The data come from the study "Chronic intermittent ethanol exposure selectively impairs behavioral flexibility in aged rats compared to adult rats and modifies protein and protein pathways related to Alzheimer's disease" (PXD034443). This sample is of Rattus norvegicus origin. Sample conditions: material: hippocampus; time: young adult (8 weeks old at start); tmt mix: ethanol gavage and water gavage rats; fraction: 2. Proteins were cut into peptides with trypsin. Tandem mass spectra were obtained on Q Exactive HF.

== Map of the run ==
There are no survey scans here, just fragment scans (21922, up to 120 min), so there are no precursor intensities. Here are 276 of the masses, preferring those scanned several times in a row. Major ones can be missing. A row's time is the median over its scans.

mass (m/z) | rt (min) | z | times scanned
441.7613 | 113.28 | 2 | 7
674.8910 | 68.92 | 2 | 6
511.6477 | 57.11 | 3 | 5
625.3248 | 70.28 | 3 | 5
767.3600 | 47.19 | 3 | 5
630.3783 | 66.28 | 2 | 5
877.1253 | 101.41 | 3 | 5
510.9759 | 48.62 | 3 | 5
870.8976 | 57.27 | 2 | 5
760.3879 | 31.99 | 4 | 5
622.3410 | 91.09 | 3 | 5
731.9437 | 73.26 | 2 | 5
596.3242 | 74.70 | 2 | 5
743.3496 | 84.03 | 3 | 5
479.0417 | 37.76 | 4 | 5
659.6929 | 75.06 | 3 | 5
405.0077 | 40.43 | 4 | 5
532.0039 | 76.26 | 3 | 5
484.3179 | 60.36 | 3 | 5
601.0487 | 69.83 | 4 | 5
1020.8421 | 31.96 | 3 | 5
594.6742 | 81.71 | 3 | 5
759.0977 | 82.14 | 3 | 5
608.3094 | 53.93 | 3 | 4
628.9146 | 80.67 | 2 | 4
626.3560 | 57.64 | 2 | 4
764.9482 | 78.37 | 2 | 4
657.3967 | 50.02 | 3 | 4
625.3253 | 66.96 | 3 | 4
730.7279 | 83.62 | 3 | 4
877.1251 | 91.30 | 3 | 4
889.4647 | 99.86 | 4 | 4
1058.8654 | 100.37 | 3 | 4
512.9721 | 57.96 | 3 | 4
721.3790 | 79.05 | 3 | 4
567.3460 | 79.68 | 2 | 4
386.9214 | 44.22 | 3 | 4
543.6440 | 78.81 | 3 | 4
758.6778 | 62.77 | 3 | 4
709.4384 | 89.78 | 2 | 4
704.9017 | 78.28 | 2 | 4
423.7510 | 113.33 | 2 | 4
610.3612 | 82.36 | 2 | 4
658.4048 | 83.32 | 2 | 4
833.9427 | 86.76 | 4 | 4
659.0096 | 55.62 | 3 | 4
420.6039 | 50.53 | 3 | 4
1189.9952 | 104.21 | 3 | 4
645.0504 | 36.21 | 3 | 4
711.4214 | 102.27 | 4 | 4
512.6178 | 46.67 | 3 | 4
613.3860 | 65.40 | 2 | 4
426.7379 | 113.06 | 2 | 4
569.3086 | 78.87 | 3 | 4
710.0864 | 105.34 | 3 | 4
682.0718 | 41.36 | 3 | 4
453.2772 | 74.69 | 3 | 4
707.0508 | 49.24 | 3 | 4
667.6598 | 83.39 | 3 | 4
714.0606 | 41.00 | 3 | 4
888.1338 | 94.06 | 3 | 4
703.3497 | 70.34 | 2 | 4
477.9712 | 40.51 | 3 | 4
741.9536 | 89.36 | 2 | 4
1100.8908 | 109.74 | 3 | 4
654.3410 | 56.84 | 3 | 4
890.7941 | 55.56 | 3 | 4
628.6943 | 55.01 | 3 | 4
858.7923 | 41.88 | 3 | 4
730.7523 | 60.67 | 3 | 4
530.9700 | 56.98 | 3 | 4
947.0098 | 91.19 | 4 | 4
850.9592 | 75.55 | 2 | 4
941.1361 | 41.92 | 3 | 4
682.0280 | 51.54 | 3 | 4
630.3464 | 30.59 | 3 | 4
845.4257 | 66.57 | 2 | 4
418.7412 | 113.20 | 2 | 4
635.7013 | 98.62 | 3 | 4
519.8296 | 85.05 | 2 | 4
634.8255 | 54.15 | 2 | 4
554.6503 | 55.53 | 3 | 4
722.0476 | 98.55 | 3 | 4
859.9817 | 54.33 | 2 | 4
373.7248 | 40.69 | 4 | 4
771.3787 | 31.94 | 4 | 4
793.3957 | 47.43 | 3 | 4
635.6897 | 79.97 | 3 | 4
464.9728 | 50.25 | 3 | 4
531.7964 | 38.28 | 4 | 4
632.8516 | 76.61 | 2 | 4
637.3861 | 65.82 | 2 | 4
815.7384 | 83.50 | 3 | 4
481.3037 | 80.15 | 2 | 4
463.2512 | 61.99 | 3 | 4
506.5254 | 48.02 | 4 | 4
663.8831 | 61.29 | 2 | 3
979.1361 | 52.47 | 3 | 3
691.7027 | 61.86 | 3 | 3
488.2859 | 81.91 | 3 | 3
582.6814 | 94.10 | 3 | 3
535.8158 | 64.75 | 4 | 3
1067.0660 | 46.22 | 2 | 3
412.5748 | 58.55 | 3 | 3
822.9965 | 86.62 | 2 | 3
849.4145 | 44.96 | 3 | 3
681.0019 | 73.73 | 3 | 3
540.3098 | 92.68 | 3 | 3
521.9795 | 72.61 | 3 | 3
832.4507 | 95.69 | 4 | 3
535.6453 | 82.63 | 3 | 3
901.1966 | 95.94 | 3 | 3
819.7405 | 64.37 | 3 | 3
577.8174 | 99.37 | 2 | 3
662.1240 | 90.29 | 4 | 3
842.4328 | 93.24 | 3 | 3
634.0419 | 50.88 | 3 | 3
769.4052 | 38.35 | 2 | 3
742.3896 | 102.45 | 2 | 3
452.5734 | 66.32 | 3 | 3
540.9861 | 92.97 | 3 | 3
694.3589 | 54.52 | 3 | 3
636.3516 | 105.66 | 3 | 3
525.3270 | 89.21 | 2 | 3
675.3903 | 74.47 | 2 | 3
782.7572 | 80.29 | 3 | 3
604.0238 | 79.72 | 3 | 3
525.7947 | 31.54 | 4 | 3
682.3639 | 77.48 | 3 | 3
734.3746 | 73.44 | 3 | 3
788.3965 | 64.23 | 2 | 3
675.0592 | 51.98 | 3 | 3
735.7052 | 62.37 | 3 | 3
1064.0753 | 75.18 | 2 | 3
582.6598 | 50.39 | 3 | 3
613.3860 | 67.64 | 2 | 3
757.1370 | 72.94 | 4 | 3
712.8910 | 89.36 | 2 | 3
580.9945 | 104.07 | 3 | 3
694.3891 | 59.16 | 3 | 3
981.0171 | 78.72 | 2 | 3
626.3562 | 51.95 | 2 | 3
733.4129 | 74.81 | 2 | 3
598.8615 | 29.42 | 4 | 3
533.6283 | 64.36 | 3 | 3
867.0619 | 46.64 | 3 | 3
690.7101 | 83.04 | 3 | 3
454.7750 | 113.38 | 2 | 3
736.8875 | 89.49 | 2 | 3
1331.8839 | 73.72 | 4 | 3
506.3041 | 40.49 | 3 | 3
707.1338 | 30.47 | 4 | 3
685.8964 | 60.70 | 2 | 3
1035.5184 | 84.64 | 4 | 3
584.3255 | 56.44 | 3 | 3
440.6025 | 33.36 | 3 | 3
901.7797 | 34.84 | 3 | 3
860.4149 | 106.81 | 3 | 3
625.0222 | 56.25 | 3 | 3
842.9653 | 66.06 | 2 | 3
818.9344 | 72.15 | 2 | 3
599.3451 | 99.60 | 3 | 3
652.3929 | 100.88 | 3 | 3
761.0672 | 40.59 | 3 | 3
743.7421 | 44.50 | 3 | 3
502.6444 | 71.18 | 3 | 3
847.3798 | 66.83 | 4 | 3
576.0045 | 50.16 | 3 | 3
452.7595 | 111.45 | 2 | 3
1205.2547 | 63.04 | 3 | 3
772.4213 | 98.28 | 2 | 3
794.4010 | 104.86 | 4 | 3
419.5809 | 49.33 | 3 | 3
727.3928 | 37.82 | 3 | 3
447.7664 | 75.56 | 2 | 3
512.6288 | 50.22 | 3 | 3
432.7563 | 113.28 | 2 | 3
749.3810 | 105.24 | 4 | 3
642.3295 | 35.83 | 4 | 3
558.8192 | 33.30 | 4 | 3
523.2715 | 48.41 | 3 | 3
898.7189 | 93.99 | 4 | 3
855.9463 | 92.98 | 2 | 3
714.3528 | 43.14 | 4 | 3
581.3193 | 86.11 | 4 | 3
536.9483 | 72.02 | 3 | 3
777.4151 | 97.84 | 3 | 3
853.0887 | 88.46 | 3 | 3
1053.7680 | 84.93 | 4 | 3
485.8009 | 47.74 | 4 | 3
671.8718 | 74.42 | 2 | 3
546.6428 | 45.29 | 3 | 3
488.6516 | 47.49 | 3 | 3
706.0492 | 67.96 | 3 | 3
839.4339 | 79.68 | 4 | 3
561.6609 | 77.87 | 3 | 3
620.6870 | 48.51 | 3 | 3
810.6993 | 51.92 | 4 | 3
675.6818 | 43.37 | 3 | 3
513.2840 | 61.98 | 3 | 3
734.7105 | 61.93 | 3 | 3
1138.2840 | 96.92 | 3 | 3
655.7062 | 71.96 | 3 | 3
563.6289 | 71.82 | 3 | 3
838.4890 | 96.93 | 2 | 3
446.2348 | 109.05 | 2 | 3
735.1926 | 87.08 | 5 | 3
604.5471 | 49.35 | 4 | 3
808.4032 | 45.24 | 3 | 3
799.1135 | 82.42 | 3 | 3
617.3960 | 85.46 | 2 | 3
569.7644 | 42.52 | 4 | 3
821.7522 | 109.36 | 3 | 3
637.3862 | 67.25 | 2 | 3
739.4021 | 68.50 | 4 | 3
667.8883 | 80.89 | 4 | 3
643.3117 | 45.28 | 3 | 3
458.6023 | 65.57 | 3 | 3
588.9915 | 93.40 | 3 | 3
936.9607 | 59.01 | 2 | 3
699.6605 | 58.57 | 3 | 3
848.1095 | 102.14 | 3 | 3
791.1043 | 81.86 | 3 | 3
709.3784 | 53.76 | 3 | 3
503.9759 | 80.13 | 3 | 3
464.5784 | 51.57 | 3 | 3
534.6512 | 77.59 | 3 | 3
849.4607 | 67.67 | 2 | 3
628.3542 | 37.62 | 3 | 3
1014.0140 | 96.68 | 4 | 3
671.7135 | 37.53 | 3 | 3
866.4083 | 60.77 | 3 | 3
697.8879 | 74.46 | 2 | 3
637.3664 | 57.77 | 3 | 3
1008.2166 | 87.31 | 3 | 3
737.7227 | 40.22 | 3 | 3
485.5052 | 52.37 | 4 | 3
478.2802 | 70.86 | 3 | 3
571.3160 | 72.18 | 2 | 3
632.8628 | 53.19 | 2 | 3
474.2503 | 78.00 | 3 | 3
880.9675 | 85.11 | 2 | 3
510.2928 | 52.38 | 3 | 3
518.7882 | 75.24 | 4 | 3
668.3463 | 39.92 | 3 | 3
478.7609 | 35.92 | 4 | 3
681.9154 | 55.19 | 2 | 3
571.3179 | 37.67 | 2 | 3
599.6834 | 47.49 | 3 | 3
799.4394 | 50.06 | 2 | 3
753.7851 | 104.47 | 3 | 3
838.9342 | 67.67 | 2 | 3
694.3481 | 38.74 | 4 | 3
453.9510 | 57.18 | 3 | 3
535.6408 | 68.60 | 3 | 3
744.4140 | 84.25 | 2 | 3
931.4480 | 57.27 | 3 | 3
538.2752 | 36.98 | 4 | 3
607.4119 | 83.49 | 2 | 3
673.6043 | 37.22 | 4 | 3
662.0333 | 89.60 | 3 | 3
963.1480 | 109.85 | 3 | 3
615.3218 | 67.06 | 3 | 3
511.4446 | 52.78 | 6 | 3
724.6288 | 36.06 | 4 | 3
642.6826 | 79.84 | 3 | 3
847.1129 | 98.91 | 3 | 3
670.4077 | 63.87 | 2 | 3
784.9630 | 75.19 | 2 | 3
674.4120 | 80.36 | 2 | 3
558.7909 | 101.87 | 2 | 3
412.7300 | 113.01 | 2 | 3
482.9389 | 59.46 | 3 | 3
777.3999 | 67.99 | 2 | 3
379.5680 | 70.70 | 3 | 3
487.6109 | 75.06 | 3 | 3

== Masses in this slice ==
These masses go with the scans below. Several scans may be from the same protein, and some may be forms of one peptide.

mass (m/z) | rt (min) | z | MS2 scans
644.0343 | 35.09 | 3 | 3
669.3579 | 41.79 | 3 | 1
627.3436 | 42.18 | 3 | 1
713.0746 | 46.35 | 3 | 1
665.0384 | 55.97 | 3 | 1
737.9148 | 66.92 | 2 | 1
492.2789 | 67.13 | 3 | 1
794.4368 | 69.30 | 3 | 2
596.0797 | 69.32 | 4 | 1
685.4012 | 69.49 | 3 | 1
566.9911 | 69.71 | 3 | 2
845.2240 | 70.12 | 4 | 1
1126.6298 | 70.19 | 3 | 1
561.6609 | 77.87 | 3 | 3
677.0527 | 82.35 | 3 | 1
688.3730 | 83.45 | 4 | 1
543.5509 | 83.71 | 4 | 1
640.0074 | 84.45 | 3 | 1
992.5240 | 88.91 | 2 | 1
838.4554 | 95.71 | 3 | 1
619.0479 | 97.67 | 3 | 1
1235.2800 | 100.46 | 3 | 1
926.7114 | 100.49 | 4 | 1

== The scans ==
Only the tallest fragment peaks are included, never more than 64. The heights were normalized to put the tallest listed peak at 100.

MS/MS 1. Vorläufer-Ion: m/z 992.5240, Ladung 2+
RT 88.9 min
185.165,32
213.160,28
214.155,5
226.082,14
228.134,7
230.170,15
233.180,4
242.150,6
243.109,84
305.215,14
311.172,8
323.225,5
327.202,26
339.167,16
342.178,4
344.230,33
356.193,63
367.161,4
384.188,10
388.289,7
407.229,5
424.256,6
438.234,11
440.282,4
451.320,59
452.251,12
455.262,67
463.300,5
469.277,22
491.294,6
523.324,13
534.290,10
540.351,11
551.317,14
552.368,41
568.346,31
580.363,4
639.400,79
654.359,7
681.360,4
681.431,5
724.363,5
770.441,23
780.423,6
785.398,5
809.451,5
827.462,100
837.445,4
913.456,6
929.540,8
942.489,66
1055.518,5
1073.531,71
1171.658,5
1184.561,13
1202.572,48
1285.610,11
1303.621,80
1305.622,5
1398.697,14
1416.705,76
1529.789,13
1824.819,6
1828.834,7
Peaks accounted for:
451.320 → y1 +K[TMTpro]
552.368 → y2 +T
639.400 → y3 +S
770.441 → y4 +M
827.462 → y5 +G
942.489 → y6 +D
1073.531 → y7 +M
1202.572 → y8 +E
1303.621 → y9 +T
1416.705 → y10 +L
1529.789 → y11 +I
213.160 → b2 +VI
327.202 → b3 +N
455.262 → b4 +Q
568.346 → b5 +I
681.431 → b6 +L
809.451 → y5-H2O
1055.518 → y7-H2O
1184.561 → y8-H2O
1285.610 → y9-H2O
1398.697 → y10-H2O
438.234 → b4-NH3
551.317 → b5-NH3
185.165 → a2
540.351 → a5
214.155 → int(QI-CO)
228.134 → int(IN)
242.150 → int(QI)
243.109 → int(NQ)
356.193 → int(INQ)
469.277 → int(INQI)
305.215 → whole tag
Peptide call: VINQILTEMDGMSTK[TMTpro] 0.99
Protein: Transitional endoplasmic reticulum ATPase (Vcp, P46462)

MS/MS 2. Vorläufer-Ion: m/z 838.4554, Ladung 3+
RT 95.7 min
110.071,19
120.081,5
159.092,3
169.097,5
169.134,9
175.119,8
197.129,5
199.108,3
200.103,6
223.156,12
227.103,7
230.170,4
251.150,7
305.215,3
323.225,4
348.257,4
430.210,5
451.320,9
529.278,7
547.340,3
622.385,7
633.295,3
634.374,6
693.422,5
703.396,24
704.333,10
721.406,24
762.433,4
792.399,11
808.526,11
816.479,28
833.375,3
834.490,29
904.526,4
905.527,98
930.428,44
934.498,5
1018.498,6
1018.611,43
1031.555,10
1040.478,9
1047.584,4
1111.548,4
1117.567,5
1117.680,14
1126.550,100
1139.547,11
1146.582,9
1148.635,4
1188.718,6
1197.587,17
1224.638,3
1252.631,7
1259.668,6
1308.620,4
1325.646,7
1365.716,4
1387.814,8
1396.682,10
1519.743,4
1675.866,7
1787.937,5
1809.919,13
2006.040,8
Peaks accounted for:
175.119 → y1 +R
633.295 → y7
704.333 → y8 +A
833.375 → y9 +E
930.428 → y10 +P
1126.550 → y12 +PV
1197.587 → y13 +A
1325.646 → y14 +Q
1396.682 → y15 +A
634.374 → b3 +[TMTpro]-SEL
721.406 → b4 +S
834.490 → b5 +L
905.527 → b6 +A
1018.611 → b7 +L
1117.680 → b8 +V
1188.718 → b9 +A
1387.814 → b11 +QA
1308.620 → y14-NH3
703.396 → b4-H2O
816.479 → b5-H2O
169.097 → int(AP)
169.134 → int(PV-CO)
197.129 → int(PV)
199.108 → int(PE-CO)
200.103 → int(AQ)
227.103 → int(PE)
305.215 → whole tag
Peptide call: [TMTpro]-SELSLALVAQAPVPEATGGAGDR 0.99
Protein: Rho family-interacting cell polarization regulator 1 (Ripor1, Q4FZU8)

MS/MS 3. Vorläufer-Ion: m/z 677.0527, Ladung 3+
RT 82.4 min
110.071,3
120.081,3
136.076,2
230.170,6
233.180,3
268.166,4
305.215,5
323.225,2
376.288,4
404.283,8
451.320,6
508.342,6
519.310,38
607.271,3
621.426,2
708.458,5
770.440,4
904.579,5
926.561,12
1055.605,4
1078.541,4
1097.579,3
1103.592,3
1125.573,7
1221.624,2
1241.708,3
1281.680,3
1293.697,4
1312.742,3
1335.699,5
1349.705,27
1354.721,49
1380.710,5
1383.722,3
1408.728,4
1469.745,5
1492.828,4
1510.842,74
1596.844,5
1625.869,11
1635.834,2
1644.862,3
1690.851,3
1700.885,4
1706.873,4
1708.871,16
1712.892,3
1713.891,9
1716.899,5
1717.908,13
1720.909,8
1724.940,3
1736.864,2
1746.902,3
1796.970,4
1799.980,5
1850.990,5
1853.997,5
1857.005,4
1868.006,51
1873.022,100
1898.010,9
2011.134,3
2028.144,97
Peaks accounted for:
451.320 → y1 +K[TMTpro]
508.342 → y2 +G
621.426 → y3 +L
708.458 → y4 +S
904.579 → y6 +PV
1055.605 → y7 +E[Cation:Na]
1241.708 → y9 +SV
1312.742 → y10 +A
1510.842 → y12 +PT
1625.869 → y13 +D
404.283 → b1 +[TMTpro]-V
519.310 → b2 +D
1125.573 → b8
1408.728 → b11 +PVS
1492.828 → y12-H2O
770.440 → b5-H2O
376.288 → a1
1097.579 → a8
607.271 → int(PTASVE[Cation:Na])
305.215 → whole tag
Peptide call: [TMTpro]-VDPTASVEPVSLGK[TMTpro] with a sodium ion in place of a proton (+21.982 Da) (unlocalised) 0.90
Protein: G protein-regulated inducer of neurite outgrowth 1 (Gprin1, A0A8I6AJM0)

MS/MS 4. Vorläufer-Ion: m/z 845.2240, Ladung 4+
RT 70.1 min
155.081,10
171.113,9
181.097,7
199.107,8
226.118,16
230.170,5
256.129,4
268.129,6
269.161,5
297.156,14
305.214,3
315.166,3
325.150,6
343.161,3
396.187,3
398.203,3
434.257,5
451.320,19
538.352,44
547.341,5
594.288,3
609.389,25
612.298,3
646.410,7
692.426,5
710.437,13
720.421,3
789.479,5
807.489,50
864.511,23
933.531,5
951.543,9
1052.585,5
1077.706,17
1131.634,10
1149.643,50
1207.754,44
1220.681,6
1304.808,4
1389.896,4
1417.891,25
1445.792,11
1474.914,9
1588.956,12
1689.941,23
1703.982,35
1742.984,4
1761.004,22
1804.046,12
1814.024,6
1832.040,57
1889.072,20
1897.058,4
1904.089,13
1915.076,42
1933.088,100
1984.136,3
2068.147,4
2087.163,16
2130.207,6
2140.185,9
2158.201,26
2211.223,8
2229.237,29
Peaks accounted for:
451.320 → y1 +K[TMTpro]
538.352 → y2 +S
609.389 → y3 +A
710.437 → y4 +T
807.489 → y5 +P
864.511 → y6 +G
951.543 → y7 +S
1052.585 → y8 +T
1149.643 → y9 +P
1220.681 → y10 +A
1445.792 → y13 +PGA
434.257 → b1 +[TMTpro]-E
547.341 → b2 +L
646.410 → b3 +V
1207.754 → b5 +K[TMTpro]E
1304.808 → b6 +P
1417.891 → b7 +L
1474.914 → b8 +G
1588.956 → b9 +N
1703.982 → b10 +D
1761.004 → b11 +G
1832.040 → b12 +A
1933.088 → b13 +T
2087.163 → b15 +PG
2158.201 → b16 +A
2229.237 → b17 +A
692.426 → y4-H2O
789.479 → y5-H2O
933.531 → y7-H2O
1131.634 → y9-H2O
1742.984 → b11-H2O
1814.024 → b12-H2O
1915.076 → b13-H2O
2140.185 → b16-H2O
2211.223 → b17-H2O
1389.896 → a7
1804.046 → a12
2130.207 → a16
155.081 → int(PG)
171.113 → int(LG)
181.097 → int(TP-H2O)
199.107 → int(TP)
226.118 → int(PGA)
256.129 → int(TPG)
297.156 → int(PGAA)
343.161 → int(PTSG)
305.214 → whole tag
Peptide call: [TMTpro]-ELVK[TMTpro]EPLGNDGATPGAAPTSGPTASK[TMTpro] 0.99
Protein: Vacuolar protein sorting-associated protein 11 homolog (Vps11, D3ZTB4)

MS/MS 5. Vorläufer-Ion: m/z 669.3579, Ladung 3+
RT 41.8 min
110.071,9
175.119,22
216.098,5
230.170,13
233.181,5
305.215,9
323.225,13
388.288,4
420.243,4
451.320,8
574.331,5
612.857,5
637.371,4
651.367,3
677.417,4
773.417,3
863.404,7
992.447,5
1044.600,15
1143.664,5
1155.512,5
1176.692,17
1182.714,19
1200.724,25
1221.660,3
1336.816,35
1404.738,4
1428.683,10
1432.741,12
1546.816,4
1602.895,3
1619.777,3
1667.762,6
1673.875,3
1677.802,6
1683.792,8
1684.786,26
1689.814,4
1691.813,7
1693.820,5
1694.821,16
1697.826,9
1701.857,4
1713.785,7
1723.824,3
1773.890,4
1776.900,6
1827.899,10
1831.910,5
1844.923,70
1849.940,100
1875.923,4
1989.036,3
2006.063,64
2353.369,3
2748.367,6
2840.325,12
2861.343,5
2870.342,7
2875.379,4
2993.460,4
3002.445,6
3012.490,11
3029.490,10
Peaks accounted for:
175.119 → y1 +R
574.331 → y5
863.404 → y7 +C[Carbamidomethyl]E
992.447 → y8 +E
1155.512 → y9 +Y
1143.664 → b4
1432.741 → b6 +C[Carbamidomethyl]E
773.417 → b7++ +I
1673.875 → b8 +Q
1404.738 → a6
2006.063 → precursor
305.215 → whole tag
Peptide call: [TMTpro]-NK[TMTpro]YEC[Carbamidomethyl]EIQASR 0.90
Protein: Breast cancer metastasis-suppressor 1-like (Predicted), isoform CRA_b (Brms1l, B1WC78)

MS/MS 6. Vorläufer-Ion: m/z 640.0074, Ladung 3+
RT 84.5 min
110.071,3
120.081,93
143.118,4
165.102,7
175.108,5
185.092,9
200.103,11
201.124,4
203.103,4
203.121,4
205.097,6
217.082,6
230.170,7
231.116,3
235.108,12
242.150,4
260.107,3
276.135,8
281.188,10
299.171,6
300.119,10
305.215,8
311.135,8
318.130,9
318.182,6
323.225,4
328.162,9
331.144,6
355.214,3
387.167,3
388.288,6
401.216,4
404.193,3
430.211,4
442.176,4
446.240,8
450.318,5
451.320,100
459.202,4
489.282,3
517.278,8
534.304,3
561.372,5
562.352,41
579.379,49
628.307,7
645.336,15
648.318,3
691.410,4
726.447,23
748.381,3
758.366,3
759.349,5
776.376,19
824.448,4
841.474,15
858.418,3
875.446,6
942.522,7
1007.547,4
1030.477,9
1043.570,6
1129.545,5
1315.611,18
Peaks accounted for:
451.320 → y1 +K[TMTpro]
579.379 → y2 +Q
726.447 → y3 +F
841.474 → y4 +D
942.522 → y5 +T
1043.570 → y6 +T
205.097 → b2 +FG
318.182 → b3 +I
446.240 → b4 +Q
517.278 → b5 +A
645.336 → b6 +Q
776.376 → b7 +M
875.446 → b8 +V
561.372 → y2-H2O
562.352 → y2-NH3
355.214 → y3-NH3++
824.448 → y4-NH3
628.307 → b6-NH3
758.366 → b7-H2O
759.349 → b7-NH3
858.418 → b8-NH3
489.282 → a5
748.381 → a7
175.108 → int(TT-CO)
185.092 → int(TT-H2O)
200.103 → int(QA)
201.124 → int(VT)
203.103 → int(TT)
203.121 → int(MV-CO)
217.082 → int(TD)
231.116 → int(MV)
242.150 → int(IQ)
260.107 → int(QM)
276.135 → int(FQ)
299.171 → int(GIQ)
300.119 → int(TTD-H2O)
318.130 → int(TTD)
328.162 → int(QAQ)
331.144 → int(AQM)
430.211 → int(AQMV)
459.202 → int(QAQM)
120.081 → imm F
305.215 → whole tag
Peptide call: FGIQAQMVTTDFQK[TMTpro] 0.99
Protein: Proteasome subunit beta type-3 (Psmb3, P40112)

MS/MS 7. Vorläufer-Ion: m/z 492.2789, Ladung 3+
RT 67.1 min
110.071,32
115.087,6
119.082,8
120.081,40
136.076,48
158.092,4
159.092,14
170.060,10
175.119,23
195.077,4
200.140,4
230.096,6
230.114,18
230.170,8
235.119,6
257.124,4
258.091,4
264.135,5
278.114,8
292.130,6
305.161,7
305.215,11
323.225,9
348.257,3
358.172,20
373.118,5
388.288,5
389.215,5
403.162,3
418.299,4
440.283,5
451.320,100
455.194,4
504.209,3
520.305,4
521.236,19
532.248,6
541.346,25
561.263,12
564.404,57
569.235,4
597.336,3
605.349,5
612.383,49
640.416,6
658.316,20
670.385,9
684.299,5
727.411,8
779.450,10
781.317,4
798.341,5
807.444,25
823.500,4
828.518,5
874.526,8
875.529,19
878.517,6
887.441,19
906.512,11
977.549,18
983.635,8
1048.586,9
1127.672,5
Peaks accounted for:
451.320 → y1 +K[TMTpro]
564.404 → y2 +L
230.114 → b2 +TQ
358.172 → b3 +Q
521.236 → b4 +Y
684.299 → b5 +Y
798.341 → b6 +N
504.209 → b4-NH3
781.317 → b6-NH3
455.194 → int(QYY)
569.235 → int(QYYN)
136.076 → imm Y
305.215 → whole tag
Peptide call: TQQYYNILK[TMTpro] 0.99
Protein: Medium-chain acyl-CoA ligase ACSF2, mitochondrial (Acsf2, Q499N5)

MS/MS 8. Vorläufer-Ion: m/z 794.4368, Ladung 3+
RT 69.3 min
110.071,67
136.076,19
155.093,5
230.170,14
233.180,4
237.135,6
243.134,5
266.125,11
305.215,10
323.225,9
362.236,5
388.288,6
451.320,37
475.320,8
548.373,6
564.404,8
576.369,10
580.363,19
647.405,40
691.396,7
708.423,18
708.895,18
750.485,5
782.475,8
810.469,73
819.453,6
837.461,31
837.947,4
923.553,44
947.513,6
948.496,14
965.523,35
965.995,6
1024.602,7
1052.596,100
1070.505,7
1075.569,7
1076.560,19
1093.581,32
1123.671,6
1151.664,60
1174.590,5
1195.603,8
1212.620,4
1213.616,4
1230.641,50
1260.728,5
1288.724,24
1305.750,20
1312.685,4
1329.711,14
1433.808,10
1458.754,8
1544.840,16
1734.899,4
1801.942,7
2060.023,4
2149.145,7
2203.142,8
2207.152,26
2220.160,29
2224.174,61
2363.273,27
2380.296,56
Peaks accounted for:
451.320 → y1 +K[TMTpro]
580.363 → y2 +E
708.423 → y3 +Q
837.461 → y4 +E
965.523 → y5 +Q
1093.581 → y6 +Q
1230.641 → y7 +H
1329.711 → y8 +V
1458.754 → y9 +E
1734.899 → y11 +YL
362.236 → b1 +[TMTpro]-G
475.320 → b2 +L
576.369 → b3 +T
647.405 → b4 +A
810.469 → b5 +Y
923.553 → b6 +L
1052.596 → b7 +E
1151.664 → b8 +V
1288.724 → b9 +H
708.895 → b10++ +Q
1544.840 → b11 +Q
1801.942 → b13 +EQ
965.995 → b14++ +E
691.396 → y3-NH3
819.453 → y4-H2O
947.513 → y5-H2O
948.496 → y5-NH3
1075.569 → y6-H2O
1076.560 → y6-NH3
1212.620 → y7-H2O
1213.616 → y7-NH3
1312.685 → y8-NH3
548.373 → a3
782.475 → a5
1024.602 → a7
1123.671 → a8
1260.728 → a9
237.135 → int(VH)
243.134 → int(LE)
266.125 → int(HQ)
110.071 → imm H
136.076 → imm Y
305.215 → whole tag
Peptide call: [TMTpro]-GLTAYLEVHQQEQEK[TMTpro] 0.99
Protein: Rho family-interacting cell polarization regulator 1 (Ripor1, Q4FZU8)

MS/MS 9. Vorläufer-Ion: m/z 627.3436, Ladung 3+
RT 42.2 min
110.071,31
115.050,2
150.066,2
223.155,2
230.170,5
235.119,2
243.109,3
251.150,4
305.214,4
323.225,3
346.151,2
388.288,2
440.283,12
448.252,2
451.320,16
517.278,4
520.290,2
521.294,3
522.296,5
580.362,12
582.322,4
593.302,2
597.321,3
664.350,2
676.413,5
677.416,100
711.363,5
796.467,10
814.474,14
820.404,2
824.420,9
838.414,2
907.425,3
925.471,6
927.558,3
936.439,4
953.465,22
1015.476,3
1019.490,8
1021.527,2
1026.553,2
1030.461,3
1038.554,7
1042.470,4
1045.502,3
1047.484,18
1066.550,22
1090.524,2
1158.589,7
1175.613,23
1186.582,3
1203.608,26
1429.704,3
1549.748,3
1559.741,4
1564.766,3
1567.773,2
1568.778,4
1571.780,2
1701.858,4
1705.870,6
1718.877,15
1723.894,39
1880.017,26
Peaks accounted for:
451.320 → y1 +K[TMTpro]
580.362 → y2 +E
677.416 → y3 +P
814.474 → y4 +H
927.558 → y5 +L
824.420 → b5
953.465 → b6 +E
1066.550 → b7 +L
1203.608 → b8 +H
1429.704 → b10 +PE
796.467 → y4-H2O
520.290 → y6-NH3++
936.439 → b6-NH3
1186.582 → b8-NH3
593.302 → b8-H2O++
925.471 → a6
1038.554 → a7
1175.613 → a8
1880.017 → precursor
223.155 → int(LH-CO)
235.119 → int(HP)
243.109 → int(QN)
251.150 → int(LH)
110.071 → imm H
305.214 → whole tag
Peptide call: [TMTpro]-GGQNYELHPEK[TMTpro] 0.99
Protein: Cathepsin D (Ctsd, P24268)

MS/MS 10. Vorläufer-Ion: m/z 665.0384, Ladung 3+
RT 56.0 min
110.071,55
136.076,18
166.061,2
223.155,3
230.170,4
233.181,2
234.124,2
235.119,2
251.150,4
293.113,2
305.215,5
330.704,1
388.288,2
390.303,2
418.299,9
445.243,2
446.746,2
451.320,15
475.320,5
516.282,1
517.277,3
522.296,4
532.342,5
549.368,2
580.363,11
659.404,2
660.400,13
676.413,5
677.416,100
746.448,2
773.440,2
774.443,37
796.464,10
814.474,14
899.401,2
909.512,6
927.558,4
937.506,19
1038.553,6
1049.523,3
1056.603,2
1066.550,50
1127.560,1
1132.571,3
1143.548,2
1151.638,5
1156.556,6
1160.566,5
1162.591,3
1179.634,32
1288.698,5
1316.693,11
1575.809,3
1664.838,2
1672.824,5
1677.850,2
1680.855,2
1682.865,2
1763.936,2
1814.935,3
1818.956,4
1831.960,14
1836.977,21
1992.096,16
Relative to scan 9, this peptide measures about 113.08 Da heavier. The peaks in common include that scan's y1, y2, y3, y4 and y5. Moved by the same mass: that scan's b5 to 937.506 (b6 here), b6 to 1066.550 (b7 here), b7 to 1179.634 (b8 here), b8 to 1316.693 (b9 here).
Peaks accounted for:
451.320 → y1 +K[TMTpro]
580.363 → y2 +E
677.416 → y3 +P
814.474 → y4 +H
927.558 → y5 +L
1056.603 → y6 +E
1575.809 → y11
418.299 → b1 +[TMTpro]-L
475.320 → b2 +G
532.342 → b3 +G
660.400 → b4 +Q
774.443 → b5 +N
937.506 → b6 +Y
1066.550 → b7 +E
1179.634 → b8 +L
1316.693 → b9 +H
659.404 → y3-H2O
796.464 → y4-H2O
1049.523 → b7-NH3
390.303 → a1
746.448 → a5
909.512 → a6
1038.553 → a7
1151.638 → a8
1288.698 → a9
223.155 → int(LH-CO)
235.119 → int(HP)
251.150 → int(LH)
293.113 → int(YE)
110.071 → imm H
136.076 → imm Y
305.215 → whole tag
Peptide call: [TMTpro]-LGGQNYELHPEK[TMTpro] 0.99
Protein: Cathepsin D (Ctsd, P24268)

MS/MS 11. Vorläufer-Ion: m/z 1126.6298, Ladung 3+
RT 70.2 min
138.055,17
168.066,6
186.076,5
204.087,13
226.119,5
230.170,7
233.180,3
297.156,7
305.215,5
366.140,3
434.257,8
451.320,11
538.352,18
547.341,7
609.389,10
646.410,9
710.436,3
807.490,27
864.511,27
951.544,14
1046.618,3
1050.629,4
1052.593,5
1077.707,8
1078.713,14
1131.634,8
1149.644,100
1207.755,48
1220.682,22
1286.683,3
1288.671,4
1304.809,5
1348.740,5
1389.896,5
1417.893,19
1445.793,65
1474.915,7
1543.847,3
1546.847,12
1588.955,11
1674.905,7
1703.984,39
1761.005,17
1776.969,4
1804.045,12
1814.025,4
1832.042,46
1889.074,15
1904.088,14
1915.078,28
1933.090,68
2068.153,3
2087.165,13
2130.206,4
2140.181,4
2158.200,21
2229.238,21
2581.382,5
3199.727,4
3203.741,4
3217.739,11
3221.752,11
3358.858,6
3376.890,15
Same neutral mass as scan 4, in a different charge state and at about the same time. Shared peaks include that scan's y4, y5, y6, y7, y8, y9, y10 and y13.
Peaks accounted for:
451.320 → y1 +K[TMTpro]
538.352 → y2 +S
609.389 → y3 +A
710.436 → y4 +T
807.490 → y5 +P
864.511 → y6 +G
951.544 → y7 +S
1052.593 → y8 +T
1149.644 → y9 +P
1220.682 → y10 +A
1348.740 → y12 +GA
1445.793 → y13 +P
1546.847 → y14 +T
1674.905 → y16 +GA
434.257 → b1 +[TMTpro]-E
547.341 → b2 +L
646.410 → b3 +V
1078.713 → b4 +K[TMTpro]
1207.755 → b5 +E
1304.809 → b6 +P
1417.893 → b7 +L
1474.915 → b8 +G
1588.955 → b9 +N
1703.984 → b10 +D
1761.005 → b11 +G
1832.042 → b12 +A
1933.090 → b13 +T
2087.165 → b15 +PG
2158.200 → b16 +A
2229.238 → b17 +A
1131.634 → y9-H2O
1814.025 → b12-H2O
1915.078 → b13-H2O
2140.181 → b16-H2O
1389.896 → a7
1804.045 → a12
2130.206 → a16
226.119 → int(PGA)
297.156 → int(PGAA)
305.215 → whole tag
Peptide call: [TMTpro]-ELVK[TMTpro]EPLGNDGATPGAAPTSGPTASK[TMTpro] 0.99
Protein: Vacuolar protein sorting-associated protein 11 homolog (Vps11, D3ZTB4)

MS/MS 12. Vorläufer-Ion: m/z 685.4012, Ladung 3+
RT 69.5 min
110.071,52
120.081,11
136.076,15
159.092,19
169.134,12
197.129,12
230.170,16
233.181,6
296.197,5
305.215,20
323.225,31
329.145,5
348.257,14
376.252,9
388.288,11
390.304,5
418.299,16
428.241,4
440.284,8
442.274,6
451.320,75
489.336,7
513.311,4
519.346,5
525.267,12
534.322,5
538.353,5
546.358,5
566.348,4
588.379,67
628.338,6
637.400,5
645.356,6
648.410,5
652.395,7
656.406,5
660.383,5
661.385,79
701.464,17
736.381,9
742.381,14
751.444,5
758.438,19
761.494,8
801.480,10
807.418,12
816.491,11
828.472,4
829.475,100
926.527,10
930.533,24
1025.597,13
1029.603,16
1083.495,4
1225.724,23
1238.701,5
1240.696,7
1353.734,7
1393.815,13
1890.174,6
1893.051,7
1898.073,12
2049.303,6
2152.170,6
Peaks accounted for:
451.320 → y1 +K[TMTpro]
588.379 → y2 +H
701.464 → y3 +I
816.491 → y4 +D
930.533 → y5 +N
1029.603 → y6 +V
1225.724 → y8 +PV
1393.815 → y10 +PA
418.299 → b1 +[TMTpro]-L
489.336 → b2 +A
546.358 → b3 +G
661.385 → b4 +D
758.438 → b5 +P
829.475 → b6 +A
926.527 → b7 +P
1025.597 → b8 +V
1238.701 → b10 +VN
1353.734 → b11 +D
390.304 → a1
801.480 → a6
169.134 → int(PV-CO)
197.129 → int(PV)
296.197 → int(PVV)
329.145 → int(VND)
525.267 → int(PVVND)
110.071 → imm H
305.215 → whole tag
Peptide call: [TMTpro]-LAGDPAPVVNDIHK[TMTpro] 0.99
Protein: Dystroglycan 1 (Dag1, F1M8K0)

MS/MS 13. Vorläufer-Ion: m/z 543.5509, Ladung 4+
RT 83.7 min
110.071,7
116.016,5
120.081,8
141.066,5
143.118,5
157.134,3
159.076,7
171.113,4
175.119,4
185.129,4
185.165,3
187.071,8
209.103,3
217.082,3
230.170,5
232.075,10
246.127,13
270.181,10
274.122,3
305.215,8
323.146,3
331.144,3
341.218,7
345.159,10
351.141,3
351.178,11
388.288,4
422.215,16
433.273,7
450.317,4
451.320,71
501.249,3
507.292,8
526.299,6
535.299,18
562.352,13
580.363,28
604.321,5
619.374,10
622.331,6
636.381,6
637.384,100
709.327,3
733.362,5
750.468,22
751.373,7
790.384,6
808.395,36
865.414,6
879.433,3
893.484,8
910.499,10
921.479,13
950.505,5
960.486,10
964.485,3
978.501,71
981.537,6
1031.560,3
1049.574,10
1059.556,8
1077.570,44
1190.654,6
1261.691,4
Peaks accounted for:
451.320 → y1 +K[TMTpro]
580.363 → y2 +E
637.384 → y3 +G
750.468 → y4 +I
910.499 → y5 +C[Carbamidomethyl]
981.537 → y6 +A
351.178 → b3 +VNH
422.215 → b4 +A
535.299 → b5 +L
622.331 → b6 +S
751.373 → b7 +E
808.395 → b8 +G
921.479 → b9 +L
978.501 → b10 +G
1077.570 → b11 +V
1190.654 → b12 +I
1261.691 → b13 +A
562.352 → y2-H2O
619.374 → y3-H2O
604.321 → b6-H2O
733.362 → b7-H2O
790.384 → b8-H2O
960.486 → b10-H2O
1059.556 → b11-H2O
893.484 → a9
950.505 → a10
1049.574 → a11
143.118 → int(GL-CO)
157.134 → int(AL-CO)
159.076 → int(EG-CO)
171.113 → int(GL)
185.129 → int(AL)
187.071 → int(EG)
209.103 → int(HA)
217.082 → int(SE)
232.075 → int(AC[Carbamidomethyl])
246.127 → int(C[Carbamidomethyl]I-CO)
270.181 → int(LGV)
274.122 → int(C[Carbamidomethyl]I)
323.146 → int(NHA)
331.144 → int(C[Carbamidomethyl]IG)
341.218 → int(GVIA)
345.159 → int(IAC[Carbamidomethyl])
110.071 → imm H
305.215 → whole tag
Peptide call: VNHALSEGLGVIAC[Carbamidomethyl]IGEK[TMTpro] 0.99
Protein: Triosephosphate isomerase (Tpi1, P48500)

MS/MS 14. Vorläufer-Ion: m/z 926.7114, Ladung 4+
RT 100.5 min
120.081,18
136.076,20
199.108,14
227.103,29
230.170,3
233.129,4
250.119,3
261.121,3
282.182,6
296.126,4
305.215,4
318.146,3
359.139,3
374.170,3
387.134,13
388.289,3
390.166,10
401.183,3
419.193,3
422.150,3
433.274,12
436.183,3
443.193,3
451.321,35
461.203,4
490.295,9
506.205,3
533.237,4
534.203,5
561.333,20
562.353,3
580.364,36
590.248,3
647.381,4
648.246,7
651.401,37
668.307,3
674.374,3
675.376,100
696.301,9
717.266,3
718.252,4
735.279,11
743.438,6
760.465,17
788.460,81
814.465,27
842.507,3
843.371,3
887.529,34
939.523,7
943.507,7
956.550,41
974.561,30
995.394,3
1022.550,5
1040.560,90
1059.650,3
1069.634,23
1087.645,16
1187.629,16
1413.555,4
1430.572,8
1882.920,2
Peaks accounted for:
451.321 → y1 +K[TMTpro]
580.364 → y2 +E
651.401 → y3 +A
814.465 → y4 +Y
943.507 → y5 +E
1040.560 → y6 +P
1187.629 → y7 +F
1882.920 → y13
433.274 → b1 +[TMTpro]-Q
490.295 → b2 +G
561.333 → b3 +A
675.376 → b4 +N
788.460 → b5 +I
887.529 → b6 +V
974.561 → b7 +S
1087.645 → b8 +L
562.353 → y2-H2O
1022.550 → y6-H2O
956.550 → b7-H2O
1069.634 → b8-H2O
647.381 → a4
760.465 → a5
1059.650 → a8
199.108 → int(PE-CO)
227.103 → int(PE)
318.146 → int(PYG)
374.170 → int(FPE)
387.134 → int(PEC[Carbamidomethyl])
390.166 → int(PEY)
419.193 → int(PYGT)
422.150 → int(C[Carbamidomethyl]FN)
436.183 → int(YGTN)
461.203 → int(PEYA)
533.237 → int(PYGTN)
534.203 → int(PEC[Carbamidomethyl]F)
590.248 → int(PEYAE)
648.246 → int(PEC[Carbamidomethyl]FN)
696.301 → int(PYGTNY)
735.279 → int(PEC[Carbamidomethyl]FNS)
120.081 → imm F
136.076 → imm Y
305.215 → whole tag
Peptide call: [TMTpro]-QGANIVSLPEC[Carbamidomethyl]FNSPYGTNYFPEYAEK[TMTpro] 0.99
Protein: Omega-amidase NIT2 (Nit2, Q497B0)

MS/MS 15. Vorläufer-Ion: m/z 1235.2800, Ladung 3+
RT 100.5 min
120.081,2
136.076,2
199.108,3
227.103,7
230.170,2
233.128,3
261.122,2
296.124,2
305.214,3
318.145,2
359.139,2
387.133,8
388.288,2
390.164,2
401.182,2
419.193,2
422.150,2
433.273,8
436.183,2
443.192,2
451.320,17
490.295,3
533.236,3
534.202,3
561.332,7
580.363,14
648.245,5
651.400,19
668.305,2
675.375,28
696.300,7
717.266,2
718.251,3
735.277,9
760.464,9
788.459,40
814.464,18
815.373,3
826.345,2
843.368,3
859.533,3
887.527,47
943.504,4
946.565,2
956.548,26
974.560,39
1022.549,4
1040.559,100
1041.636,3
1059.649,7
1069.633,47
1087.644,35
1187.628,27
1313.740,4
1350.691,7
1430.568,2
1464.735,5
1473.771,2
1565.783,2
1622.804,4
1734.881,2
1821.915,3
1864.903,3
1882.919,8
The same neutral mass as scan 14, in a different charge state and at about the same time. The peaks in common include scan 14's y1, y2, y3, y4, y5, y6, y7 and y13.
Peaks accounted for:
451.320 → y1 +K[TMTpro]
580.363 → y2 +E
651.400 → y3 +A
814.464 → y4 +Y
943.504 → y5 +E
1040.559 → y6 +P
1187.628 → y7 +F
1350.691 → y8 +Y
1464.735 → y9 +N
1565.783 → y10 +T
1622.804 → y11 +G
1882.919 → y13 +PY
433.273 → b1 +[TMTpro]-Q
490.295 → b2 +G
561.332 → b3 +A
675.375 → b4 +N
788.459 → b5 +I
887.527 → b6 +V
974.560 → b7 +S
1087.644 → b8 +L
1313.740 → b10 +PE
1473.771 → b11 +C[Carbamidomethyl]
1734.881 → b13 +FN
1821.915 → b14 +S
1022.549 → y6-H2O
1864.903 → y13-H2O
956.548 → b7-H2O
1069.633 → b8-H2O
760.464 → a5
859.533 → a6
946.565 → a7
1059.649 → a8
199.108 → int(PE-CO)
227.103 → int(PE)
233.128 → int(PY-CO)
261.122 → int(PY)
318.145 → int(PYG)
387.133 → int(PEC[Carbamidomethyl])
390.164 → int(PEY)
419.193 → int(PYGT)
422.150 → int(C[Carbamidomethyl]FN)
436.183 → int(YGTN)
533.236 → int(PYGTN)
534.202 → int(PEC[Carbamidomethyl]F)
648.245 → int(PEC[Carbamidomethyl]FN)
696.300 → int(PYGTNY)
735.277 → int(PEC[Carbamidomethyl]FNS)
120.081 → imm F
136.076 → imm Y
305.214 → whole tag
Peptide call: [TMTpro]-QGANIVSLPEC[Carbamidomethyl]FNSPYGTNYFPEYAEK[TMTpro] 0.99
Protein: Omega-amidase NIT2 (Nit2, Q497B0)

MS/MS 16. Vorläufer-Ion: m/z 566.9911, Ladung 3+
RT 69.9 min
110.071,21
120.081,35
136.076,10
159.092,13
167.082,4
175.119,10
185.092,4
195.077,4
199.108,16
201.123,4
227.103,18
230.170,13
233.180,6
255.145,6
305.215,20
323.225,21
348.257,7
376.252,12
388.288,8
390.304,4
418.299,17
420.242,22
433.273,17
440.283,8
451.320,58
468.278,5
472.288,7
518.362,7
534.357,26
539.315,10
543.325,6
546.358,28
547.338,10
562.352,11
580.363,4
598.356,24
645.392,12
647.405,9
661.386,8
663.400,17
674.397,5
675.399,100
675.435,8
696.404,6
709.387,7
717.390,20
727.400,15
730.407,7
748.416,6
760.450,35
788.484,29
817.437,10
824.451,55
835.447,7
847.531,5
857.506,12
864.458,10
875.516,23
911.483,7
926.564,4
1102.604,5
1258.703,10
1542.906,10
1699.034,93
Peaks accounted for:
451.320 → y1 +K[TMTpro]
598.356 → y2 +M[Oxidation]
727.400 → y3 +E
824.451 → y4 +P
911.483 → y5 +S
376.252 → b1 +[TMTpro]-A
433.273 → b2 +G
546.358 → b3 +L
675.399 → b4 +E
788.484 → b5 +L
875.516 → b6 +S
534.357 → y2-CH4SO
663.400 → y3-CH4SO
709.387 → y3-H2O
760.450 → y4-CH4SO
857.506 → b6-H2O
348.257 → a1
518.362 → a3
647.405 → a4
305.215 → whole tag
Peptide call: [TMTpro]-AGLELSPEM[Oxidation]K[TMTpro] 0.99
Protein: Calbindin (Calb1, P07171)

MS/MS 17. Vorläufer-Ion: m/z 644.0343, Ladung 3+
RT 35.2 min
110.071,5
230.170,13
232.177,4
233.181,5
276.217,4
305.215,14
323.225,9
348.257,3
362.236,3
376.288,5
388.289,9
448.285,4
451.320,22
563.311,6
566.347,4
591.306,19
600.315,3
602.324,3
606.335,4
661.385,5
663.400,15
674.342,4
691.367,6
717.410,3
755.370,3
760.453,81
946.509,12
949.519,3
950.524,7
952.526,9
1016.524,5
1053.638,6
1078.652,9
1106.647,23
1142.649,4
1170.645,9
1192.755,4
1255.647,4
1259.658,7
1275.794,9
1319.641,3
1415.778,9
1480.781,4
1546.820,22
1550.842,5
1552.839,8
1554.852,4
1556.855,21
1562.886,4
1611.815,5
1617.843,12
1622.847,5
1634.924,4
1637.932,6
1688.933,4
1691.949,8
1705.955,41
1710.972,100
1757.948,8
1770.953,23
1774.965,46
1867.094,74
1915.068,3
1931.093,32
Peaks accounted for:
451.320 → y1 +K[TMTpro]
566.347 → y2 +D
663.400 → y3 +P
760.453 → y4 +P
1192.755 → y5 +K[TMTpro]
362.236 → b1 +[TMTpro]-G
591.306 → b3 +ND
1170.645 → b5 +M[Oxidation]K[TMTpro]
1275.794 → y6-CH4SO
1550.842 → y8-H2O
674.342 → b4-CH4SO
1106.647 → b5-CH4SO
1415.778 → b8-CH4SO
448.285 → a2
563.311 → a3
1142.649 → a5
305.215 → whole tag
Peptide call: [TMTpro]-GNDM[Oxidation]K[TMTpro]PPDK[TMTpro] 0.99
Protein: G protein-regulated inducer of neurite outgrowth 1 (Gprin1, A0A8I6AJM0)

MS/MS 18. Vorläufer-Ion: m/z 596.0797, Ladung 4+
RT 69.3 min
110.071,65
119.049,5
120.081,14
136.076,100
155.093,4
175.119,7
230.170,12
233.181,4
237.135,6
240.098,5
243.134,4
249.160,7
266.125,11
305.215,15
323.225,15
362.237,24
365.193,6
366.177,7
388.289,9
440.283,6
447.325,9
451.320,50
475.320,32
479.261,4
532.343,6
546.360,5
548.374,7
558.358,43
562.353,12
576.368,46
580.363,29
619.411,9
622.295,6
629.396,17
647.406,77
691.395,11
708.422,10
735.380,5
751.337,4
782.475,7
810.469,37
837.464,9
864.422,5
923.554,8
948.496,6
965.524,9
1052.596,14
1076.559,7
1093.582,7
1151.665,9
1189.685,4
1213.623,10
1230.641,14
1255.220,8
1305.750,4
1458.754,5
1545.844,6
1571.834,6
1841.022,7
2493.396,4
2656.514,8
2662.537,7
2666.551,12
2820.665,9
The same neutral mass as scan 8, in a different charge state and at about the same time. Recurring here: that scan's y1, y2, y3, y4, y5, y6, y7 and y9.
Peaks accounted for:
451.320 → y1 +K[TMTpro]
580.363 → y2 +E
708.422 → y3 +Q
837.464 → y4 +E
965.524 → y5 +Q
1093.582 → y6 +Q
1230.641 → y7 +H
1458.754 → y9 +EV
1571.834 → y10 +L
362.237 → b1 +[TMTpro]-G
475.320 → b2 +L
576.368 → b3 +T
647.406 → b4 +A
810.469 → b5 +Y
923.554 → b6 +L
1052.596 → b7 +E
1151.665 → b8 +V
562.353 → y2-H2O
691.395 → y3-NH3
948.496 → y5-NH3
1076.559 → y6-NH3
1213.623 → y7-NH3
558.358 → b3-H2O
629.396 → b4-H2O
447.325 → a2
548.374 → a3
619.411 → a4
782.475 → a5
237.135 → int(VH)
243.134 → int(LE)
266.125 → int(HQ)
365.193 → int(VHQ)
366.177 → int(EVH)
479.261 → int(LEVH)
110.071 → imm H
136.076 → imm Y
305.215 → whole tag
Peptide call: [TMTpro]-GLTAYLEVHQQEQEK[TMTpro] 0.99
Protein: Rho family-interacting cell polarization regulator 1 (Ripor1, Q4FZU8)

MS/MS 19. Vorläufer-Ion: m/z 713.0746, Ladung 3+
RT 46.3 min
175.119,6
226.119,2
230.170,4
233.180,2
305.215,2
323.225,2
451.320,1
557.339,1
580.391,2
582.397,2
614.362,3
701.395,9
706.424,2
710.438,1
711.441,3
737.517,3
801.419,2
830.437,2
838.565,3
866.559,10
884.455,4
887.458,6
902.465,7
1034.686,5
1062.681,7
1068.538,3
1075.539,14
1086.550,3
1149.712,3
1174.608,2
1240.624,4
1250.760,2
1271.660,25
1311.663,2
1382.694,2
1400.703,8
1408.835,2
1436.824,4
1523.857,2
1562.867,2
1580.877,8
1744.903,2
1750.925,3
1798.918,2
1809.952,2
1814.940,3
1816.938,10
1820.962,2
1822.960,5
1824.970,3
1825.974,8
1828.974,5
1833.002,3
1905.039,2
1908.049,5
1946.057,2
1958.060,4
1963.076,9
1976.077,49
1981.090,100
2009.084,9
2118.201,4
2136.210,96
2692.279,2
Peaks accounted for:
175.119 → y1 +R
557.339 → y5
614.362 → y6 +G
701.395 → y7 +S
830.437 → y8 +E
887.458 → y9 +G
1075.539 → y11 +ST
1174.608 → y12 +V
1271.660 → y13 +P
1400.703 → y14 +E
737.517 → b1 +[TMTpro]-K[TMTpro]
866.559 → b2 +E
1062.681 → b4 +PV
1149.712 → b5 +S
1250.760 → b6 +T
1436.824 → b8 +GE
1523.857 → b9 +S
1580.877 → b10 +G
1382.694 → y14-H2O
1562.867 → b10-H2O
1946.057 → b14-NH3
838.565 → a2
1034.686 → a4
1408.835 → a8
305.215 → whole tag
Peptide call: [TMTpro]-K[TMTpro]EPVSTGESGPVSVR 0.99
Protein: G protein-regulated inducer of neurite outgrowth 1 (Gprin1, A0A8I6AJM0)

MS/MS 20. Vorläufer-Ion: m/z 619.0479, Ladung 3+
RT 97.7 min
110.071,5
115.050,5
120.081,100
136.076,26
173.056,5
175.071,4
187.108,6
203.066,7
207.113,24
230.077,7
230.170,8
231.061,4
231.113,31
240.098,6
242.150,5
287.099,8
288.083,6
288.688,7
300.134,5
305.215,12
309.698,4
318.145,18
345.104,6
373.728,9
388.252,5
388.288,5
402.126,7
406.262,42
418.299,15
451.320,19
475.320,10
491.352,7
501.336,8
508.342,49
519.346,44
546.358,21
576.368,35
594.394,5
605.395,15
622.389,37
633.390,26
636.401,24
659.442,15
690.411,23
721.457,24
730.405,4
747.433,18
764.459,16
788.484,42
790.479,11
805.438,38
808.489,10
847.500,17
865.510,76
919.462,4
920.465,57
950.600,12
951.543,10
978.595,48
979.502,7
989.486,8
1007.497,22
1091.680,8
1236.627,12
Peaks accounted for:
451.320 → y1 +K[TMTpro]
508.342 → y2 +G
636.401 → y3 +Q
764.459 → y4 +Q
418.299 → b1 +[TMTpro]-L
475.320 → b2 +G
622.389 → b3 +F
721.457 → b4 +V
808.489 → b5 +S
865.510 → b6 +G
978.595 → b7 +L
1091.680 → b8 +I
747.433 → y4-NH3
790.479 → b5-H2O
847.500 → b6-H2O
594.394 → a3
950.600 → a7
187.108 → int(VS)
242.150 → int(IQ)
120.081 → imm F
305.215 → whole tag
Peptide call: [TMTpro]-LGFVSGLIQQGK[TMTpro] 0.99
Protein: V-type proton ATPase subunit a (Atp6v0a2, Q2I6B1)

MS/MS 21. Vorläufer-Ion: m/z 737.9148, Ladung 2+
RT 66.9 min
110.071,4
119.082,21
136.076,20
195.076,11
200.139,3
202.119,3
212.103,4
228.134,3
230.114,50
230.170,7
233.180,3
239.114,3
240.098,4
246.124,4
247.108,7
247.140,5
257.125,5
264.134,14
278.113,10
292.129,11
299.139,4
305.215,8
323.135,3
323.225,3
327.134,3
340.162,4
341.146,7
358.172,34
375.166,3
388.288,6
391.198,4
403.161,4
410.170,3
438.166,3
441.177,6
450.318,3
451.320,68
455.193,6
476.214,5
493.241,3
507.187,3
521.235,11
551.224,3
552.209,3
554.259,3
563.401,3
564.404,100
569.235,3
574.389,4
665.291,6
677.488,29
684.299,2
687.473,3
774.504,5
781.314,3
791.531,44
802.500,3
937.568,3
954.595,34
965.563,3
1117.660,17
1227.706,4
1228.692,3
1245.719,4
Same neutral mass as scan 7, in a different charge state and at about the same time. The peaks in common include that scan's b2, b3, b4, b5, y1 and y2.
Peaks accounted for:
451.320 → y1 +K[TMTpro]
564.404 → y2 +L
677.488 → y3 +I
791.531 → y4 +N
954.595 → y5 +Y
1117.660 → y6 +Y
1245.719 → y7 +Q
230.114 → b2 +TQ
358.172 → b3 +Q
521.235 → b4 +Y
684.299 → b5 +Y
774.504 → y4-NH3
937.568 → y5-NH3
1228.692 → y7-NH3
212.103 → b2-H2O
340.162 → b3-H2O
341.146 → b3-NH3
781.314 → b6-NH3
202.119 → a2
493.241 → a4
200.139 → int(NI-CO)
228.134 → int(NI)
257.125 → int(QQ)
264.134 → int(QY-CO)
278.113 → int(YN)
292.129 → int(QY)
299.139 → int(YY-CO)
327.134 → int(YY)
391.198 → int(YNI)
441.177 → int(YYN)
455.193 → int(QYY)
554.259 → int(YYNI)
569.235 → int(QYYN)
136.076 → imm Y
305.215 → whole tag
Peptide call: TQQYYNILK[TMTpro] 0.99
Protein: Medium-chain acyl-CoA ligase ACSF2, mitochondrial (Acsf2, Q499N5)

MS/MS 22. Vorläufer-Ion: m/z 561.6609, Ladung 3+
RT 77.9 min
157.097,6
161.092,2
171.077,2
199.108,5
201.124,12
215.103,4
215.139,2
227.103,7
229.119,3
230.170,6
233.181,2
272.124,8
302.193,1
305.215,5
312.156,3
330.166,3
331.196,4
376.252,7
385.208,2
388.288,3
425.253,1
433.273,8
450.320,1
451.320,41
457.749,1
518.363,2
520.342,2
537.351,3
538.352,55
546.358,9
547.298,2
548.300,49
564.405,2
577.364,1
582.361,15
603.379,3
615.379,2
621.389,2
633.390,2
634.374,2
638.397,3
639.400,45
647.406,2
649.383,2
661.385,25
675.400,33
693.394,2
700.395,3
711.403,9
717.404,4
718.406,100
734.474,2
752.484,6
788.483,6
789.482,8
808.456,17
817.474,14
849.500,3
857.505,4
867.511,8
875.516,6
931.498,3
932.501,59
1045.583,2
Against scan 16, this peptide measures about 15.99 Da lighter. Shared peaks include scan 16's b1, b2, b3, b4, b5, b6 and y1. Moved by the same mass: that scan's y2 to 582.361, y3 to 711.403, y4 to 808.456.
Peaks accounted for:
451.320 → y1 +K[TMTpro]
582.361 → y2 +M
711.403 → y3 +E
808.456 → y4 +P
376.252 → b1 +[TMTpro]-A
433.273 → b2 +G
546.358 → b3 +L
675.400 → b4 +E
788.483 → b5 +L
875.516 → b6 +S
693.394 → y3-H2O
857.505 → b6-H2O
518.363 → a3
647.406 → a4
312.156 → int(ELS-H2O)
330.166 → int(ELS)
305.215 → whole tag
Peptide call: [TMTpro]-AGLELSPEMK[TMTpro] 0.99
Protein: Calbindin (Calb1, P07171)

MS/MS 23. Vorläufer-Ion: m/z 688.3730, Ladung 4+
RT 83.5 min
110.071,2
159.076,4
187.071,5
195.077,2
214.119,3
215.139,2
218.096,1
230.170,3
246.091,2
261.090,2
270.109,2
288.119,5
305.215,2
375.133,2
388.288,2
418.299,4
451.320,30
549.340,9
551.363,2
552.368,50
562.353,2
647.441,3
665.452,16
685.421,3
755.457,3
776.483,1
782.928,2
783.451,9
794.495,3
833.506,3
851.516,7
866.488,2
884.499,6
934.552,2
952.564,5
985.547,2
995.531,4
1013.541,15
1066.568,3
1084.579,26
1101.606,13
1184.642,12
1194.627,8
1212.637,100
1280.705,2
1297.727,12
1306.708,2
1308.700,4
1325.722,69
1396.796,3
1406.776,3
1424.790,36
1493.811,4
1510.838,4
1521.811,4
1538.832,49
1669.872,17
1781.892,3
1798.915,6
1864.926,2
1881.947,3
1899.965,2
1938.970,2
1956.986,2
Peaks accounted for:
451.320 → y1 +K[TMTpro]
552.368 → y2 +T
665.452 → y3 +L
794.495 → y4 +E
851.516 → y5 +G
952.564 → y6 +T
418.299 → b1 +[TMTpro]-I
549.340 → b2 +M
783.451 → b4 +PH
884.499 → b5 +T
1013.541 → b6 +E
1084.579 → b7 +A
1212.637 → b8 +Q
1325.722 → b9 +I
1424.790 → b10 +V
1538.832 → b11 +N
1669.872 → b12 +M
1798.915 → b13 +E
1899.965 → b14 +T
1956.986 → b15 +G
647.441 → y3-H2O
776.483 → y4-H2O
833.506 → y5-H2O
934.552 → y6-H2O
866.488 → b5-H2O
995.531 → b6-H2O
1066.568 → b7-H2O
1194.627 → b8-H2O
1308.700 → b9-NH3
1406.776 → b10-H2O
1521.811 → b11-NH3
1781.892 → b13-NH3
1881.947 → b14-H2O
1938.970 → b15-H2O
755.457 → a4
985.547 → a6
1184.642 → a8
1297.727 → a9
1396.796 → a10
1510.838 → a11
159.076 → int(TG)
187.071 → int(GE)
214.119 → int(VN)
215.139 → int(LT)
218.096 → int(NM-CO)
246.091 → int(NM)
261.090 → int(ME)
270.109 → int(ETG-H2O)
288.119 → int(ETG)
375.133 → int(NME)
110.071 → imm H
305.215 → whole tag
Peptide call: [TMTpro]-IMPHTEAQIVNMETGELTK[TMTpro] 0.99
Protein: Medium-chain acyl-CoA ligase ACSF2, mitochondrial (Acsf2, Q499N5)

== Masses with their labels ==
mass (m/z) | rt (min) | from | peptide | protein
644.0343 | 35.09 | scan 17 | [TMTpro]-GNDM[Oxidation]K[TMTpro]PPDK[TMTpro] | Gprin1
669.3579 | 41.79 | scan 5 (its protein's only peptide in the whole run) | [TMTpro]-NK[TMTpro]YEC[Carbamidomethyl]EIQASR | Brms1l (rests on one peptide)
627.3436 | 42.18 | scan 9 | [TMTpro]-GGQNYELHPEK[TMTpro] | Ctsd
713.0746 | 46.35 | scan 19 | [TMTpro]-K[TMTpro]EPVSTGESGPVSVR | Gprin1
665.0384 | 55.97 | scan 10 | [TMTpro]-LGGQNYELHPEK[TMTpro] | Ctsd
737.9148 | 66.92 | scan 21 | TQQYYNILK[TMTpro] | Acsf2
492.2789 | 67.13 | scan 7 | TQQYYNILK[TMTpro] | Acsf2
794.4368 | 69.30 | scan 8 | [TMTpro]-GLTAYLEVHQQEQEK[TMTpro] | Ripor1
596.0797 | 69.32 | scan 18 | [TMTpro]-GLTAYLEVHQQEQEK[TMTpro] | Ripor1
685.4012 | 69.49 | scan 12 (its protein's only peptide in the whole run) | [TMTpro]-LAGDPAPVVNDIHK[TMTpro] | Dag1 (rests on one peptide)
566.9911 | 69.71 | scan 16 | [TMTpro]-AGLELSPEM[Oxidation]K[TMTpro] | Calb1
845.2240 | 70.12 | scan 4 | [TMTpro]-ELVK[TMTpro]EPLGNDGATPGAAPTSGPTASK[TMTpro] | Vps11
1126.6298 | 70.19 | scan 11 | [TMTpro]-ELVK[TMTpro]EPLGNDGATPGAAPTSGPTASK[TMTpro] | Vps11
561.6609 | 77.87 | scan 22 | [TMTpro]-AGLELSPEMK[TMTpro] | Calb1
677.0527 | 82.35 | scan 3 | [TMTpro]-VDPTASVEPVSLGK[TMTpro] with a sodium ion in place of a proton (+21.982 Da); the site is not settled | Gprin1
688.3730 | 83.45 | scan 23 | [TMTpro]-IMPHTEAQIVNMETGELTK[TMTpro] | Acsf2
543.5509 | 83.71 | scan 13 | VNHALSEGLGVIAC[Carbamidomethyl]IGEK[TMTpro] | Tpi1
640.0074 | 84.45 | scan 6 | FGIQAQMVTTDFQK[TMTpro] | Psmb3
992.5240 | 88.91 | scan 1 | VINQILTEMDGMSTK[TMTpro] | Vcp
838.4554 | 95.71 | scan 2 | [TMTpro]-SELSLALVAQAPVPEATGGAGDR | Ripor1
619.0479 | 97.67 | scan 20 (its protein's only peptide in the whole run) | [TMTpro]-LGFVSGLIQQGK[TMTpro] | Atp6v0a2 (rests on one peptide)
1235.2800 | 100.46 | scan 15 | [TMTpro]-QGANIVSLPEC[Carbamidomethyl]FNSPYGTNYFPEYAEK[TMTpro] | Nit2
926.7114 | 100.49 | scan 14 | [TMTpro]-QGANIVSLPEC[Carbamidomethyl]FNSPYGTNYFPEYAEK[TMTpro] | Nit2

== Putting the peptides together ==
- Scans 2, 8 and 18: 2 peptides of Rho family-interacting cell polarization regulator 1 (Ripor1, Q4FZU8). These scans cover residues 84-98 and 764-786 of its 1217 residues.
- Scans 3, 17 and 19: 3 peptides of G protein-regulated inducer of neurite outgrowth 1 (Gprin1, A0A8I6AJM0). These scans cover residues 224-232, 297-311 and 584-597 of its 914 residues.
- Scans 7, 21 and 23: 2 peptides of Medium-chain acyl-CoA ligase ACSF2, mitochondrial (Acsf2, Q499N5). These scans cover residues 183-191 and 436-454 of its 615 residues.
- Scans 9 and 10: 2 peptides of Cathepsin D (Ctsd, P24268). These scans cover residues 337-348 of its 407 residues.